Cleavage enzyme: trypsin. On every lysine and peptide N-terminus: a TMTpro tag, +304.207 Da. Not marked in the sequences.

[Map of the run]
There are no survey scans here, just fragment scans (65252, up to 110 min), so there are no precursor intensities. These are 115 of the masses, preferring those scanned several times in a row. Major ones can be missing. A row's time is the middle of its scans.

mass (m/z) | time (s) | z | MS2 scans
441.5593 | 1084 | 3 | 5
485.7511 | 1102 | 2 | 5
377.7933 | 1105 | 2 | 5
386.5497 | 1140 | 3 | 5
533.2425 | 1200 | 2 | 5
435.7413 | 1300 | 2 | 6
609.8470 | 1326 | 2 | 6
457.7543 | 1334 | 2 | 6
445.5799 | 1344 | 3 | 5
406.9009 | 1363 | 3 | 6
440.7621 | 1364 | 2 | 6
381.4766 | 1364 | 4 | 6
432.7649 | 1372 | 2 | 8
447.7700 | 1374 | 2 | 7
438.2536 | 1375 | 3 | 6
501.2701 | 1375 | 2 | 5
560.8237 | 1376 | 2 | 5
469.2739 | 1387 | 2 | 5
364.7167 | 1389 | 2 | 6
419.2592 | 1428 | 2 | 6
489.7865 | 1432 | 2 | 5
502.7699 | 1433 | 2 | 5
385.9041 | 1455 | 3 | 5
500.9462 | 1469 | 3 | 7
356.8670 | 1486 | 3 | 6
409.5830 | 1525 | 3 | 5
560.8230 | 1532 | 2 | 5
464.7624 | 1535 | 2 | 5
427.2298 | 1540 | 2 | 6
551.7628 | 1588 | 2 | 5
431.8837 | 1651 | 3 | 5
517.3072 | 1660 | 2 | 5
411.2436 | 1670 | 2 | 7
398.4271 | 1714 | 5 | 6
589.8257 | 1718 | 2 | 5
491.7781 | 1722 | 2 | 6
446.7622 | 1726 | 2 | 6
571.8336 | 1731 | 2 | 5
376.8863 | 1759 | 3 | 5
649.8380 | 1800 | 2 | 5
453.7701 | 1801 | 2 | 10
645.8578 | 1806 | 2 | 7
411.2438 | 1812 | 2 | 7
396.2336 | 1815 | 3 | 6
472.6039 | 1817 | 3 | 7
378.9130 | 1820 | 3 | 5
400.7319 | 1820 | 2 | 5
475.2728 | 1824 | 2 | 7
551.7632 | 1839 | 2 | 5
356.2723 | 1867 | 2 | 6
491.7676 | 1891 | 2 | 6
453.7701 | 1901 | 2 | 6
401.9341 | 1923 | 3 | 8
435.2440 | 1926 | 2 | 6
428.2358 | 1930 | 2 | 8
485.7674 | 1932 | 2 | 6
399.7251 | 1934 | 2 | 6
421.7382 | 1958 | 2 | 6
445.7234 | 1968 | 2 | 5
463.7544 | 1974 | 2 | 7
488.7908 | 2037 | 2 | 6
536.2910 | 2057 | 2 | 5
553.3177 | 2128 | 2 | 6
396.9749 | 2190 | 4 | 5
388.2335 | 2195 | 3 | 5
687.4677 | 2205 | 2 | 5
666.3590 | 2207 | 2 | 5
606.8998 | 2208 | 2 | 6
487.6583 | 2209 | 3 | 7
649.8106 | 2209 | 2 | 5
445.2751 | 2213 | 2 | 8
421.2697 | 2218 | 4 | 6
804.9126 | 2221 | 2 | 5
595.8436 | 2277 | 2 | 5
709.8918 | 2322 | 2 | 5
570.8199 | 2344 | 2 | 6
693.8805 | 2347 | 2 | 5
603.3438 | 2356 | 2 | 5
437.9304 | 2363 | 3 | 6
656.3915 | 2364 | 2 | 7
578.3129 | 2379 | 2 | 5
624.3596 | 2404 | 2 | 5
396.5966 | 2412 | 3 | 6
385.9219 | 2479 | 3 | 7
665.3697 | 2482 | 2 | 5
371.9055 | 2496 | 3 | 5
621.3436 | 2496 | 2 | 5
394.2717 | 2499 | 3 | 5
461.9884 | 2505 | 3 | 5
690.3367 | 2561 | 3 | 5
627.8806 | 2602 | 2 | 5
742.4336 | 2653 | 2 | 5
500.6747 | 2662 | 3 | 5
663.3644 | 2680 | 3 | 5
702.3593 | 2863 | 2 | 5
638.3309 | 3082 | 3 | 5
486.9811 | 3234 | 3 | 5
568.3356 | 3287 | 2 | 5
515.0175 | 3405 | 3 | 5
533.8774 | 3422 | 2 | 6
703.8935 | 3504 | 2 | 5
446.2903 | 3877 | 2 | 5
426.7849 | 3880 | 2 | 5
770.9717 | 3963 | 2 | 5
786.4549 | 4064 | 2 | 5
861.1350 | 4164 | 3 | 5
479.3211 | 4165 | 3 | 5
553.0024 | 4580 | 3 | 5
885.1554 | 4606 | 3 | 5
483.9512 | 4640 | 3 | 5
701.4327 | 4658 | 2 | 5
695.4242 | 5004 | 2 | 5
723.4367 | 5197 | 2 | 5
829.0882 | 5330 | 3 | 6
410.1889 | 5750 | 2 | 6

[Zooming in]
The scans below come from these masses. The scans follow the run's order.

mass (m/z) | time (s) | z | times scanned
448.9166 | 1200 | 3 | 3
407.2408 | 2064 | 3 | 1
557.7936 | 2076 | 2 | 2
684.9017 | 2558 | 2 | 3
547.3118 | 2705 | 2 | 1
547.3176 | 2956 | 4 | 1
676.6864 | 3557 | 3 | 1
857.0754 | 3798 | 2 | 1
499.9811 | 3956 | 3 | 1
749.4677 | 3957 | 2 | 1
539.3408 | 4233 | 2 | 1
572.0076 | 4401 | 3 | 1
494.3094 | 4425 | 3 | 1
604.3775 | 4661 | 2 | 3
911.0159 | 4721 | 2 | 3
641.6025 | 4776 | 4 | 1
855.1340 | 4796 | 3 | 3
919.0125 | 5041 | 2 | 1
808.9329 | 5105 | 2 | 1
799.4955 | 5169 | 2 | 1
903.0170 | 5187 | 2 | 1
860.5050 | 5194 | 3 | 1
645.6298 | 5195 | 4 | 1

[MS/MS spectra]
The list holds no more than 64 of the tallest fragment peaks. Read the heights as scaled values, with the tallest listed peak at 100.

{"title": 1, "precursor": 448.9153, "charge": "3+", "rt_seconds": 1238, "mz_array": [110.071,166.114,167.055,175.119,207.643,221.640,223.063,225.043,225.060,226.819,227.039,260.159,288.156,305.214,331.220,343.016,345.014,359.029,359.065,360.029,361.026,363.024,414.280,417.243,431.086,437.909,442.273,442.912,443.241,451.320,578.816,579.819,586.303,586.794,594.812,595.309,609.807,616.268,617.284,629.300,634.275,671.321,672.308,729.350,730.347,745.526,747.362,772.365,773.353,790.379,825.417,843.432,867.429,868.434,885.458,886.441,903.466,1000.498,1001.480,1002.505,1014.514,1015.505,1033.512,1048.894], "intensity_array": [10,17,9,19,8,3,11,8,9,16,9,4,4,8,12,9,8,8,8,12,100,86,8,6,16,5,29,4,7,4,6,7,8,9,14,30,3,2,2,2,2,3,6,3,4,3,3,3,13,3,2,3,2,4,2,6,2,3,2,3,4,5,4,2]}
Peptide call: HLTENDRR [90%]
What each peak is:
442.273 b1
175.119 y1
166.114 y2^2+
773.353 y6-NH3
331.220 y2
110.071 imm. H
305.214 whole tag
414.280 a1
443.241 prec-NH3^3+
672.308 y5-NH3
886.441 y7-NH3
442.912 prec-H2O^3+
1014.514 b6
221.640 b1^2+
790.379 y6
671.321 y5-H2O
772.365 y6-H2O
903.466 y7
885.458 y7-H2O

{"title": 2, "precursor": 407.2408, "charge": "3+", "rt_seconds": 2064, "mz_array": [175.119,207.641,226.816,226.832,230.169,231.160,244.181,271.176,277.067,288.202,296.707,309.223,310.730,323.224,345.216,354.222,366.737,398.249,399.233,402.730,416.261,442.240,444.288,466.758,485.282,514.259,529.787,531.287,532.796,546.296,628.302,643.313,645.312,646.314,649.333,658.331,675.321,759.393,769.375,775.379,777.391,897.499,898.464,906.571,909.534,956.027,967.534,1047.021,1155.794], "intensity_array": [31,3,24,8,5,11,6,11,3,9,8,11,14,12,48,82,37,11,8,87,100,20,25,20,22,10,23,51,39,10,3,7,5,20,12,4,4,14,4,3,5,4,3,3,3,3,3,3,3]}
Peptide call: RIDN(+0.98)QLR [99%]
What each peak is:
416.261 y3
402.730 b4^2+
531.287 y4
345.216 b3^2+
175.119 y1
646.314 y5
466.758 b5^2+
759.393 y6
398.249 y3-H2O
271.176 y2-NH3
231.160 b1^2+
514.259 y4-NH3
288.202 y2
399.233 y3-NH3
628.302 y5-H2O

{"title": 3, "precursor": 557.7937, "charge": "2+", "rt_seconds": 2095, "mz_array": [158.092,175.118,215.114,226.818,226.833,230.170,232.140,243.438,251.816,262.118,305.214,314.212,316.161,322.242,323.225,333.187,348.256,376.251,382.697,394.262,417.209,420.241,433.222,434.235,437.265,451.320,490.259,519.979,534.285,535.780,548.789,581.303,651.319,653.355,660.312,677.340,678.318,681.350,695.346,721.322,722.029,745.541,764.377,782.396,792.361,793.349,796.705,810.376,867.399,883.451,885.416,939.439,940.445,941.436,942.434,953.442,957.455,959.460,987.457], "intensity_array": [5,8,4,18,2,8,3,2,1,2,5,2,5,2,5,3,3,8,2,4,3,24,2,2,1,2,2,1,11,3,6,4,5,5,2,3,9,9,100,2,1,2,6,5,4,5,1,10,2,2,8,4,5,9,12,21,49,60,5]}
Peptide call: N(+0.98)NFTTGR [99%]
What each peak is:
695.346 y6
420.241 b1
534.285 b2
678.318 y6-NH3
681.350 b3
175.118 y1
548.789 prec-H2O^2+
316.161 y3-NH3
305.214 whole tag
782.396 b4
158.092 y1-NH3
653.355 a3
215.114 y2-NH3
581.303 y5
333.187 y3
677.340 y6-H2O
417.209 y4-NH3
232.140 y2
434.235 y4
883.451 b5
262.118 int(NF)

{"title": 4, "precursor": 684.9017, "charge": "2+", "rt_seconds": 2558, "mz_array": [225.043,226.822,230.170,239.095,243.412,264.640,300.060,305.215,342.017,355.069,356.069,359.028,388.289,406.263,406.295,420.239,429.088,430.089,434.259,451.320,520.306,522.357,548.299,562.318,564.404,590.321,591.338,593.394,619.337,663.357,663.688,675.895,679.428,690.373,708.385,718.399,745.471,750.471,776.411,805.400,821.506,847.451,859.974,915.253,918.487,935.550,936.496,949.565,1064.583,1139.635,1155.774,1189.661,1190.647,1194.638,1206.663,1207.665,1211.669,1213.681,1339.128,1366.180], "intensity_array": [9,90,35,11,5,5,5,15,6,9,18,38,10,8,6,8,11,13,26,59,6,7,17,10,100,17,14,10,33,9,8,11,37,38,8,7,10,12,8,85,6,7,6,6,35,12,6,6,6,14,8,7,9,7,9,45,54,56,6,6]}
Peptide call: ENAAN(+0.98)IK [99%]
What each peak is:
564.404 y2
805.400 b5
451.320 y1
690.373 b4
679.428 y3
918.487 b6
619.337 b3
434.259 b1
548.299 b2
305.215 whole tag
591.338 a3
750.471 y4
935.550 y6
675.895 prec-H2O^2+
406.263 a1
821.506 y5
520.306 a2

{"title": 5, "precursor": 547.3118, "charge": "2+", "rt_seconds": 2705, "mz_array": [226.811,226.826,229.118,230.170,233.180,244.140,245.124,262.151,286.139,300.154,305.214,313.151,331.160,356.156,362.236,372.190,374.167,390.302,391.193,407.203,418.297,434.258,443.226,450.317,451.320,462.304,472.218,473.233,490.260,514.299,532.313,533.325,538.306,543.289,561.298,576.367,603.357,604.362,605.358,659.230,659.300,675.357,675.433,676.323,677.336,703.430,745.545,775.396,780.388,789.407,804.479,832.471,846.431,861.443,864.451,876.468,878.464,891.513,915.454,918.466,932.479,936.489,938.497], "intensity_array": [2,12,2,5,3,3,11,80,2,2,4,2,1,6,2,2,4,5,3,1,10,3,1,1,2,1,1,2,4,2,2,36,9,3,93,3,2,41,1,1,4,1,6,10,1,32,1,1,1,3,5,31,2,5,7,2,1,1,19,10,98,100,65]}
Peptide call: LDAVESR [75%]
What each peak is:
561.298 y5
262.151 y2
604.362 b3
533.325 b2
703.430 b4
832.471 b5
245.124 y2-NH3
676.323 y6
418.297 b1
538.306 prec-H2O^2+
675.433 a4
804.479 a5
390.302 a1
374.167 y3-NH3
305.214 whole tag
490.260 y4
659.300 y6-NH3
543.289 y5-H2O
391.193 y3
576.367 a3
244.140 y2-H2O
286.139 int(DAV)
229.118 int(VE)
300.154 int(AVE)
473.233 y4-NH3

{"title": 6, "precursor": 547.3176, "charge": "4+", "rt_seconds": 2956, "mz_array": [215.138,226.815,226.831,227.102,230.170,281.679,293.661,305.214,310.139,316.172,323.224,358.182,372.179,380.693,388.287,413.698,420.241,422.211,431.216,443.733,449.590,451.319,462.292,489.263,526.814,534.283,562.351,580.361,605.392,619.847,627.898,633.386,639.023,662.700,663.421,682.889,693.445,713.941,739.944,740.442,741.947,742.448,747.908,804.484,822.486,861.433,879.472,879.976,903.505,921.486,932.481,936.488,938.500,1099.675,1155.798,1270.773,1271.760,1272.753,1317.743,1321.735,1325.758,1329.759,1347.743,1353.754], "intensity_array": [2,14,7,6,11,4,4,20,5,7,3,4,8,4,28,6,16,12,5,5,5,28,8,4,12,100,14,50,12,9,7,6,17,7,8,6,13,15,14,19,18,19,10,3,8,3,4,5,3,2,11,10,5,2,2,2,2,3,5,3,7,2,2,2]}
Peptide call: DNPETAKEIEK [99%]
What each peak is:
534.283 b2
580.361 y2
451.319 y1
305.214 whole tag
420.241 b1
713.941 y7^2+
562.351 y2-H2O
693.445 y3
605.392 int(TAK)
822.486 y4
663.421 y6^2+
372.179 int(EIE)
627.898 y5^2+
633.386 int(AKE)
682.889 b7^2+
227.102 int(PE)
281.679 y2-H2O^2+
804.484 y4-H2O
861.433 b5
1347.743 b7-NH3

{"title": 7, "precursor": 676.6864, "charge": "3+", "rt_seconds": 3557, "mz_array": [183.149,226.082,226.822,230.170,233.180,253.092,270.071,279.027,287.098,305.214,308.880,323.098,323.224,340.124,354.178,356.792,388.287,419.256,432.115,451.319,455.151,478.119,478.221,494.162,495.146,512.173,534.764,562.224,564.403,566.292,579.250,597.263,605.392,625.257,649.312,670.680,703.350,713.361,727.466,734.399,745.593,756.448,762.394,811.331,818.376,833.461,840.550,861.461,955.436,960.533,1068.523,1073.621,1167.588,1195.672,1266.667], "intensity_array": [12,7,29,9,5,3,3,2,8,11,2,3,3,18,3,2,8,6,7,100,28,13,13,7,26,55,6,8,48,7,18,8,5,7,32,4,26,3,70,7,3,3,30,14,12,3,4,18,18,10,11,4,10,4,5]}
Peptide call: DDNLVVLHDHYLDR [99%]
What each peak is:
649.312 b3
762.394 b4
703.350 y5
861.461 b5
955.436 y7
478.221 y7^2+
818.376 y6
1068.523 y8
305.214 whole tag
1167.588 y9
960.533 b6
734.399 a4
566.292 y4
534.764 y8^2+
1266.667 y10
1073.621 b7
670.680 prec-H2O^3+

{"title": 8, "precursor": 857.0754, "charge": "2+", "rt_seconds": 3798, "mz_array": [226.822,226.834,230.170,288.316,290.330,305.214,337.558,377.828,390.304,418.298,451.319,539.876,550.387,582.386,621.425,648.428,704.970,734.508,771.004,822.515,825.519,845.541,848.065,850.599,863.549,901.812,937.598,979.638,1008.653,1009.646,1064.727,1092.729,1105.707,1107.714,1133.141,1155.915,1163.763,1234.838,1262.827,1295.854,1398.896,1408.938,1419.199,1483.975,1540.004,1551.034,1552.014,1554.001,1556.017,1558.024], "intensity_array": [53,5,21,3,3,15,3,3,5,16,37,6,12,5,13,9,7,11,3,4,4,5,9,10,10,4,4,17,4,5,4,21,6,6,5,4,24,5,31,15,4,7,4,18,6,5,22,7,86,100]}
Peptide call: IKELAVK [99%]
What each peak is:
451.319 y1
1262.827 b6
1163.763 b5
1092.729 b4
979.638 b3
418.298 b1
1295.854 y6
305.214 whole tag
621.425 y3
550.387 y2
734.508 y4
850.599 b2
863.549 y5
848.065 prec-H2O^2+
648.428 y6^2+
845.541 y5-H2O
1234.838 a6
582.386 b5^2+
390.304 a1
1064.727 a4

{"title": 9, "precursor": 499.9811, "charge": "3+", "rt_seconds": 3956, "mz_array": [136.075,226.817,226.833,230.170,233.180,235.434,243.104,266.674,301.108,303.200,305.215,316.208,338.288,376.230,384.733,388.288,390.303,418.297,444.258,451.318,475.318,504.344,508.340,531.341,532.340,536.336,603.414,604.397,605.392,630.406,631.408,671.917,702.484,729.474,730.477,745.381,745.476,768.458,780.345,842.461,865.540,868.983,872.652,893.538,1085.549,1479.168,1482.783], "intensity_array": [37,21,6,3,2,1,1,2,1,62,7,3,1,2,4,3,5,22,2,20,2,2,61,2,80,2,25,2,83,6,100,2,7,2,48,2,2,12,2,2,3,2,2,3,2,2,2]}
Peptide call: INVVYPGK [99%]
What each peak is:
631.408 b3
605.392 y3
532.340 b2
303.200 y3^2+
508.340 y2
730.477 b4
136.075 imm. Y
603.414 a3
418.297 b1
451.318 y1
768.458 y4
702.484 a4
305.215 whole tag
390.303 a1
384.733 y4^2+
893.538 b5
865.540 a5
504.344 a2

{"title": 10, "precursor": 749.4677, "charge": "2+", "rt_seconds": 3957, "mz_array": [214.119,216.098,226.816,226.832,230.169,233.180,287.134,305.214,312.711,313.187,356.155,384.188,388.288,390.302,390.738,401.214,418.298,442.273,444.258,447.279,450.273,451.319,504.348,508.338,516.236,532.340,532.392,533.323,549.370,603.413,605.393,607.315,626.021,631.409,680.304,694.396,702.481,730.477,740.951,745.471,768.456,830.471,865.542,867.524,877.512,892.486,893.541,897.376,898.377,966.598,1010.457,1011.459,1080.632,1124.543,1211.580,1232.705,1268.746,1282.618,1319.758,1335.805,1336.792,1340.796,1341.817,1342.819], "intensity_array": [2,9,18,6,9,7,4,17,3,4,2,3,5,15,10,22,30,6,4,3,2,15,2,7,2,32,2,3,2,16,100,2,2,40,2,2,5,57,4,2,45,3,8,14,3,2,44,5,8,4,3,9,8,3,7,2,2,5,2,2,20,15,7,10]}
Same neutral mass as scan 9, in a different charge state and at about the same time. The peaks in common include that scan's b2, b3, b4, b5, y1, y2, y3 and y4.
Peptide call: INVVYPGK [99%]
What each peak is:
605.393 y3
730.477 b4
768.456 y4
893.541 b5
631.409 b3
532.340 b2
418.298 b1
305.214 whole tag
603.413 a3
451.319 y1
390.302 a1
867.524 y5
1080.632 y7
865.542 a5
508.338 y2
702.481 a4
313.187 int(NVV)
966.598 y6
740.951 prec-NH3^2+
504.348 a2
214.119 int(NV)

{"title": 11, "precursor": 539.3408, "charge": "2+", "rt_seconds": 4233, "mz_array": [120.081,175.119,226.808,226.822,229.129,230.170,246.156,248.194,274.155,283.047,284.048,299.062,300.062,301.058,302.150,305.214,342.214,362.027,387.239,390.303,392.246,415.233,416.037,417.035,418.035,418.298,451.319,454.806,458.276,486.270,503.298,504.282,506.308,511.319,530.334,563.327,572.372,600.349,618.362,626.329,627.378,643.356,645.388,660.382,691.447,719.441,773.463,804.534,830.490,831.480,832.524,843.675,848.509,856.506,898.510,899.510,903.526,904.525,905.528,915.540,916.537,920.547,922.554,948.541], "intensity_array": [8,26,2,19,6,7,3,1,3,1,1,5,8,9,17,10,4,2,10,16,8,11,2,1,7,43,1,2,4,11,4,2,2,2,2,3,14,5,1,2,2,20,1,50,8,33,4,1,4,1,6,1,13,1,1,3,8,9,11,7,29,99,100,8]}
Peptide call: LPGFIAR [99%]
What each peak is:
660.382 y6
418.298 b1
719.441 b4
175.119 y1
643.356 y6-NH3
302.150 int(PGF)
390.303 a1
572.372 b3
415.233 int(PGFI)
486.270 int(PGFIA)
305.214 whole tag
691.447 a4
120.081 imm. F
229.129 y2-NH3
832.524 b5
342.214 y3-NH3
563.327 y5
246.156 y2
530.334 prec-H2O^2+
506.308 y4
804.534 a5

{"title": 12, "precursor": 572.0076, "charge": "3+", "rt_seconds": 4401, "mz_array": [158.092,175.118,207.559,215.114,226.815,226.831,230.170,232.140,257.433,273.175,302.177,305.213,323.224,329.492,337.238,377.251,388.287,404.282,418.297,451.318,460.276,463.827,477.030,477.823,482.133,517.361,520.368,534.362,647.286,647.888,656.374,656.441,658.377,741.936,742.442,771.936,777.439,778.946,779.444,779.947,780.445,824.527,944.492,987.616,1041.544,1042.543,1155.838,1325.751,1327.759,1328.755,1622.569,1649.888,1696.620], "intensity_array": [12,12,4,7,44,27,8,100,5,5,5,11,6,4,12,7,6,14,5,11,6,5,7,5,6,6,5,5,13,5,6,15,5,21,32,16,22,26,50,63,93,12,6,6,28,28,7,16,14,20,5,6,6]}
Peptide call: VLRPAILWNDGR [99%]
What each peak is:
232.140 y2
742.442 b10^2+ isotope
1042.543 y9 isotope
1041.544 y9
741.936 b10^2+
656.441 b3-NH3
404.282 b1
647.286 y5
337.238 b3^2+
175.118 y1
824.527 b5-NH3
158.092 y1-NH3
305.213 whole tag
215.114 y2-NH3
377.251 b4-NH3^2+
517.361 b2
944.492 y8
534.362 b7^2+
477.823 b6^2+

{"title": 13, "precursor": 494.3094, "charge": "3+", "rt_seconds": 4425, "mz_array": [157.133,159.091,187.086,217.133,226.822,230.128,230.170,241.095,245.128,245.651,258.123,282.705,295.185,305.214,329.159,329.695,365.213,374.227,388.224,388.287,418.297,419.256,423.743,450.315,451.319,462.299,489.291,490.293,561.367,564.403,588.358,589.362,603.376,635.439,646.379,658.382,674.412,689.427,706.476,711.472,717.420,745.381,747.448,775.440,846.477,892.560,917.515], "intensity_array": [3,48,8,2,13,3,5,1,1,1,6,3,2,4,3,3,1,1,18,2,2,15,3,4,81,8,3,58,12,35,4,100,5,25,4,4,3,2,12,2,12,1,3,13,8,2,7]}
Peptide call: NAVWAAIK [99%]
What each peak is:
589.362 b3
451.319 y1
490.293 b2
159.091 imm. W
564.403 y2
635.439 y3
419.256 b1
775.440 b4
706.476 y4
561.367 a3
462.299 a2
846.477 b5
917.515 b6
258.123 int(WA)
305.214 whole tag
329.159 int(WAA)
230.128 int(WA-CO)
747.448 a4
282.705 y2^2+
892.560 y5

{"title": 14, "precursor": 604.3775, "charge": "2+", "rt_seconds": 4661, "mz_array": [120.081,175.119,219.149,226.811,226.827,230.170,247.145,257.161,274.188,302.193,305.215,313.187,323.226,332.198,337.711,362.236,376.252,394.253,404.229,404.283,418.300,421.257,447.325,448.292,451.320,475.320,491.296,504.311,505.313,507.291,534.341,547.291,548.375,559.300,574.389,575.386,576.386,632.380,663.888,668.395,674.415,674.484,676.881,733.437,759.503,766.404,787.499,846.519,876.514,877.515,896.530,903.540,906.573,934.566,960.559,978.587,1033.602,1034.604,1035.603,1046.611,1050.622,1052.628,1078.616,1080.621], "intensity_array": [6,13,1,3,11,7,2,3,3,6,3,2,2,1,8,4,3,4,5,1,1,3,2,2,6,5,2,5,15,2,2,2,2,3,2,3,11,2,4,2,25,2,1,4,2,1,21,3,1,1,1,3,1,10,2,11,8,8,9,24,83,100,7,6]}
Peptide call: GIQALFVR [99%]
What each peak is:
674.415 b4
787.499 b5
175.119 y1
934.566 b6
120.081 imm. F
475.320 b2
404.229 y3-NH3
362.236 b1
733.437 y6
257.161 y2-NH3
305.215 whole tag
575.386 a3
421.257 y3
274.188 y2
846.519 y7
759.503 a5
313.187 int(IQA)
534.341 y4
447.325 a2
332.198 int(ALF)
906.573 a6

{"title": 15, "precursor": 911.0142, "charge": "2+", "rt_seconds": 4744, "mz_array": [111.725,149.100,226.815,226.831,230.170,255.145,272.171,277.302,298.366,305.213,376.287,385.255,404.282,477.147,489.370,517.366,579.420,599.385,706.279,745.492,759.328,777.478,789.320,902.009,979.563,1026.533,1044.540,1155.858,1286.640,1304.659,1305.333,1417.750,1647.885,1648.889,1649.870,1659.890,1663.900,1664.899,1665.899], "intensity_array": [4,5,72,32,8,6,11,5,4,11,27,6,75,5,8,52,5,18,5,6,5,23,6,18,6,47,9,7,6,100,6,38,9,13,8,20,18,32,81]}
Peptide call: VIPYW(+15.99)NETILPR [90%]
What each peak is:
1304.659 y10
404.282 b1
517.366 b2
1026.533 y8-H2O
1417.750 y11
376.287 a1
777.478 b4
902.009 prec-H2O^2+
599.385 y5
272.171 y2
305.213 whole tag
1044.540 y8
489.370 a2
255.145 y2-NH3
385.255 y3
979.563 b5
1286.640 y10-H2O
706.279 int(PYW(+15.99)NE)

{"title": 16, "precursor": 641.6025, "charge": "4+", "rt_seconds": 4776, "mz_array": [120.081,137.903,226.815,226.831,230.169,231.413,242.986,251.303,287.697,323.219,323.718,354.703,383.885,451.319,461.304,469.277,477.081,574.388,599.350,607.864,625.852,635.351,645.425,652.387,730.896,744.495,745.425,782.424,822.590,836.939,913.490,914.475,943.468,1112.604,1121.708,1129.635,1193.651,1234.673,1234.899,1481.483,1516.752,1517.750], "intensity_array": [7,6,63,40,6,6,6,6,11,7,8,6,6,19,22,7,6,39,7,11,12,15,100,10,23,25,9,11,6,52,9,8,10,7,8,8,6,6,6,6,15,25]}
Peptide call: GVLAVM(+15.99)PDMDKFPYTVR [99%]
What each peak is:
645.425 b4
836.939 y11^2+
574.388 b3
744.495 b5
730.896 y9^2+
461.304 b2
635.351 y5
782.424 y6
607.864 y7^2+
120.081 imm. F
599.350 y7-NH3^2+

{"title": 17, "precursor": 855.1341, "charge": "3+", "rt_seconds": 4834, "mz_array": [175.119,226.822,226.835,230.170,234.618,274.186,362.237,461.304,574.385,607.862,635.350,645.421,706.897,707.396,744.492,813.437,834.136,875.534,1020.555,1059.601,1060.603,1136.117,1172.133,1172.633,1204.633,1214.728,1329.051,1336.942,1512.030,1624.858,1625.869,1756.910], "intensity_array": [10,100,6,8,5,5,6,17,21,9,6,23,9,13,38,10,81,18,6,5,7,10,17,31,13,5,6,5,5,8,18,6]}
The same neutral mass as scan 16, in a different charge state. A modification may sit on another residue here, which would move the fragments between the two sites. The peaks in common include scan 16's b2, b3, b4, b5, y5 and y7^2+.
Peptide call: GVLAVMPDM(+15.99)DKFPYTVR [98%]
What each peak is:
744.492 b5
645.421 b4
574.385 b3
875.534 b6
461.304 b2
175.119 y1
607.862 y7^2+
1624.858 y11-CH4SO
362.237 b1
635.350 y5
274.186 y2
1214.728 y7

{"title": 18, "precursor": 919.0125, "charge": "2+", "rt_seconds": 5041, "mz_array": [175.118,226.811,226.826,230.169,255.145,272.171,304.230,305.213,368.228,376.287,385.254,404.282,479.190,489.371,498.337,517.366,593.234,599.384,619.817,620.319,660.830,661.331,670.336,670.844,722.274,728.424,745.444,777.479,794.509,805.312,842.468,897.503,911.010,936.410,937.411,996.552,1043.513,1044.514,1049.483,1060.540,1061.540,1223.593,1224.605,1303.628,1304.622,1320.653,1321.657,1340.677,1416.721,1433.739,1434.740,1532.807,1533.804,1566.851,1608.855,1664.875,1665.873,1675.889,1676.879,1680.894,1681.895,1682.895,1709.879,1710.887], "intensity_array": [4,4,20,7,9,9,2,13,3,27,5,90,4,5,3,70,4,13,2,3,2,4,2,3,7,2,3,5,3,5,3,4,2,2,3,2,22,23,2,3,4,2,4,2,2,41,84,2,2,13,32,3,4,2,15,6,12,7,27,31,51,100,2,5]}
Relative to scan 15, this peptide measures about 16.00 Da heavier. The peaks in common include that scan's b1, b2, b4, y2, y3 and y5. Moved by the same mass: scan 15's y8 to 1060.540, y10 to 1320.653, y11 to 1433.739.
Peptide call: VIPYW(+31.99)NETILPR [90%]
What each peak is:
404.282 b1
1321.657 b8-H2O
517.366 b2
1320.653 y10
1434.740 b9-H2O
376.287 a1
1044.514 y8-NH3 isotope
1043.513 y8-NH3
599.384 y5
305.213 whole tag
1433.739 y11
272.171 y2
255.145 y2-NH3
722.274 int(PYW(+31.99)NE)
489.371 a2
385.254 y3
777.479 b4
1061.540 y8 isotope
593.234 int(PYW(+31.99)N)
175.118 y1
661.331 y10^2+ isotope
479.190 int(PYW(+31.99))
1060.540 y8
842.468 y7
368.228 y3-NH3
498.337 y4
1304.622 y10-NH3 isotope
660.830 y10^2+
1303.628 y10-NH3
1223.593 y9
728.424 y6
1416.721 y11-NH3

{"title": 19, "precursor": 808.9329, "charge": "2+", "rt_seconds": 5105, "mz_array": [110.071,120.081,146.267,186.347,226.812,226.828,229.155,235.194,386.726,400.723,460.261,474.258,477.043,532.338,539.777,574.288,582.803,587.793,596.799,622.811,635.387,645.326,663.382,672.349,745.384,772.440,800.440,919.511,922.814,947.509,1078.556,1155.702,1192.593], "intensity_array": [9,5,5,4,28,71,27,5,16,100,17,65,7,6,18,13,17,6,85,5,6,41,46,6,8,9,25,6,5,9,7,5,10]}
Peptide call: VAGMHFMNPVPL [99%]
What each peak is:
596.799 b8^2+
474.258 b6^2+
663.382 b4
645.326 b9^2+
229.155 y2
800.440 b5
539.777 b7^2+
1192.593 b8
110.071 imm. H
947.509 b6
1078.556 b7
587.793 b8-H2O^2+
635.387 a4
919.511 a6
532.338 b3
120.081 imm. F

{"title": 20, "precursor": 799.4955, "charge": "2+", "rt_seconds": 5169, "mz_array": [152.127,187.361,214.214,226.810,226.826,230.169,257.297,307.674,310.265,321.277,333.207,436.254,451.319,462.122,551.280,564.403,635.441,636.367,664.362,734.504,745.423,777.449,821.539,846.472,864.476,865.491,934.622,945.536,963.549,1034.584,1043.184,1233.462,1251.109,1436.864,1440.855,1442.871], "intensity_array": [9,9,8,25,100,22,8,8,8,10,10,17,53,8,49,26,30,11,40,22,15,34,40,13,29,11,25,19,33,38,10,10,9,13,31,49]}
Peptide call: MDIISVALK [99%]
What each peak is:
451.319 y1
551.280 b2
821.539 y5
664.362 b3
1034.584 b7
777.449 b4
963.549 b6
635.441 y3
864.476 b5
564.403 y2
934.622 y6
734.504 y4
945.536 b6-H2O
436.254 b1
846.472 b5-H2O
636.367 a3

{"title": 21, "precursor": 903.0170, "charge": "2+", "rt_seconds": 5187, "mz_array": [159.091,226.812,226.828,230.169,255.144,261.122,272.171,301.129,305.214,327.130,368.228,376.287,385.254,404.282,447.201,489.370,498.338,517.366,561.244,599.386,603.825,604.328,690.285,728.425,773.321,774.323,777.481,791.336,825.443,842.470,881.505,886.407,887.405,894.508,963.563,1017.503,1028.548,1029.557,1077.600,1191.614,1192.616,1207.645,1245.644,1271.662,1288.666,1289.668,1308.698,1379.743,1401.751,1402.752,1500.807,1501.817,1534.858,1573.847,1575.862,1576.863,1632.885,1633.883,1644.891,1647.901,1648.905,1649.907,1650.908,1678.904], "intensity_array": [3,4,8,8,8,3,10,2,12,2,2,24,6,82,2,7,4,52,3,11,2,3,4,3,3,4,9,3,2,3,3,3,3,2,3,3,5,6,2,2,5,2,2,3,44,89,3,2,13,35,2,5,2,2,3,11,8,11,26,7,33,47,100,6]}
Compared with scan 15, this peptide measures about 15.99 Da lighter. Recurring here: that scan's b1, b2, b4, y2, y3 and y5. Shifted by that mass: scan 15's b5 to 963.563, y8 to 1028.548, y10 to 1288.666, y11 to 1401.751.
Peptide call: VIPYWNETILPR [99%]
What each peak is:
404.282 b1
517.366 b2
1288.666 y10
376.287 a1
1401.751 y11
305.214 whole tag
599.386 y5
272.171 y2
777.481 b4
255.144 y2-NH3
489.370 a2
1029.557 y8 isotope
385.254 y3
1028.548 y8
690.285 int(PYWNE)
498.338 y4
842.470 y7
963.563 b5
561.244 int(PYWN)
791.336 int(PYWNET)
728.425 y6
159.091 imm. W
261.122 int(PY)
1191.614 y9
447.201 int(PYW)
1077.600 b6
825.443 y7-NH3
368.228 y3-NH3
894.508 prec-NH3^2+
301.129 int(WN)

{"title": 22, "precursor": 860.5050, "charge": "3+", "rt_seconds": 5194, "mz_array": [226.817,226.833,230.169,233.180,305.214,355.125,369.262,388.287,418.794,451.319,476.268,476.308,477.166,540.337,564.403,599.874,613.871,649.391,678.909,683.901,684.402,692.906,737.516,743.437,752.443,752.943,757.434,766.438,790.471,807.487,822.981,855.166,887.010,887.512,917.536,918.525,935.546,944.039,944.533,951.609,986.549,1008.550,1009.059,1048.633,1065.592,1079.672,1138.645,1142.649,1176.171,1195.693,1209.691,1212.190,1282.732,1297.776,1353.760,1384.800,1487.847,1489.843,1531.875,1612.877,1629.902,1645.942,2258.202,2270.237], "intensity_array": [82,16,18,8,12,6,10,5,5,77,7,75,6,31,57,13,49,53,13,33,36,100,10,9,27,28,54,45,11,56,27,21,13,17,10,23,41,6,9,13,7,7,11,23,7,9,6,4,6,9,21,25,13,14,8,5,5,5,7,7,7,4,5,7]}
Peptide call: KVDQFASFLQNELK [99%]
What each peak is:
692.906 b7^2+
451.319 y1
476.308 b3^2+
564.403 y2
807.487 y4
757.434 b8-H2O^2+
649.391 b6^2+
613.871 b5^2+
766.438 b8^2+
935.546 y5
684.402 b7-H2O^2+ isotope
683.901 b7-H2O^2+
540.337 b4^2+
822.981 b9^2+
1048.633 y6
918.525 y5-NH3
887.512 b10^2+ isotope
1297.776 b6
951.609 b3
887.010 b10^2+
1282.732 y8
305.214 whole tag
1009.059 b12^2+ isotope
917.536 y5-H2O
737.516 b1
369.262 b1^2+
1079.672 b4
1195.693 y7
944.533 b11^2+ isotope
1353.760 y9
1008.550 b12^2+
1531.875 b8
944.039 b11^2+
1384.800 b7
418.794 b2^2+

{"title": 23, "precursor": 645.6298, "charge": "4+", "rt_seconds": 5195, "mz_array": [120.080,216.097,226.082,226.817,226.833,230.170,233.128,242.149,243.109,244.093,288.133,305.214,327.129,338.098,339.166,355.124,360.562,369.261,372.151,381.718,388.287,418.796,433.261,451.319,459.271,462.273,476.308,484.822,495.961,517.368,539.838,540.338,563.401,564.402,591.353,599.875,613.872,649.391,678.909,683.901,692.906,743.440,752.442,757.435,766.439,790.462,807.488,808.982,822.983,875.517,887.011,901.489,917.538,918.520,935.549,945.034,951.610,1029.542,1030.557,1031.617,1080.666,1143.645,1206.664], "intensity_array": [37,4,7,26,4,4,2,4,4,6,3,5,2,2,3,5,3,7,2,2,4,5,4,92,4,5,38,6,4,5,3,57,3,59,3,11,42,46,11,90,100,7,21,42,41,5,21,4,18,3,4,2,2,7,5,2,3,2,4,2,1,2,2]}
The same neutral mass as scan 22, at another charge and at about the same time. Recurring here: scan 22's b7^2+, b8^2+, b9^2+, b10^2+, y1, y2, y4 and y5.
Peptide call: KVDQFASFLQNELK [99%]
What each peak is:
692.906 b7^2+
451.319 y1
683.901 b7-H2O^2+
564.402 y2
540.338 b4^2+
649.391 b6^2+
613.872 b5^2+
757.435 b8-H2O^2+
766.439 b8^2+
476.308 b3^2+
120.080 imm. F
807.488 y4
822.983 b9^2+
918.520 y5-NH3
369.261 b1^2+
244.093 int(DQ)
790.462 y4-NH3
418.796 b2^2+
305.214 whole tag
935.549 y5
242.149 int(LQ)
243.109 int(QN)
887.011 b10^2+
459.271 y5-H2O^2+
216.097 int(DQ-CO)
951.610 b3
372.151 int(QNE)
917.538 y5-H2O

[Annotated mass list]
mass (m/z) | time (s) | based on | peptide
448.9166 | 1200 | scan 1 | HLTENDRR
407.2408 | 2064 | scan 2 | RIDN(+0.98)QLR
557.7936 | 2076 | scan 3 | N(+0.98)NFTTGR
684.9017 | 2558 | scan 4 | ENAAN(+0.98)IK
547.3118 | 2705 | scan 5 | LDAVESR (uncertain)
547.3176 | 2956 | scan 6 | DNPETAKEIEK
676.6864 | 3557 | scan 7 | DDNLVVLHDHYLDR
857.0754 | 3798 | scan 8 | IKELAVK
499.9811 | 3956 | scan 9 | INVVYPGK
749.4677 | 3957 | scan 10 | INVVYPGK
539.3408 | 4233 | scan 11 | LPGFIAR
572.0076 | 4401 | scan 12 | VLRPAILWNDGR
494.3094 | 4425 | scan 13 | NAVWAAIK
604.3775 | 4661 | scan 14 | GIQALFVR
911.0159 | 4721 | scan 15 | VIPYW(+15.99)NETILPR
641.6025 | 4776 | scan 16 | GVLAVM(+15.99)PDMDKFPYTVR
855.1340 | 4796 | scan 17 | GVLAVMPDM(+15.99)DKFPYTVR
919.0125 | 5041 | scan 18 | VIPYW(+31.99)NETILPR
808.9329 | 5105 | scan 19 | VAGMHFMNPVPL
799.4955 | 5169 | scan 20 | MDIISVALK
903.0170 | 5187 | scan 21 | VIPYWNETILPR
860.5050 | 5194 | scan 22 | KVDQFASFLQNELK
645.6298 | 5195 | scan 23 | KVDQFASFLQNELK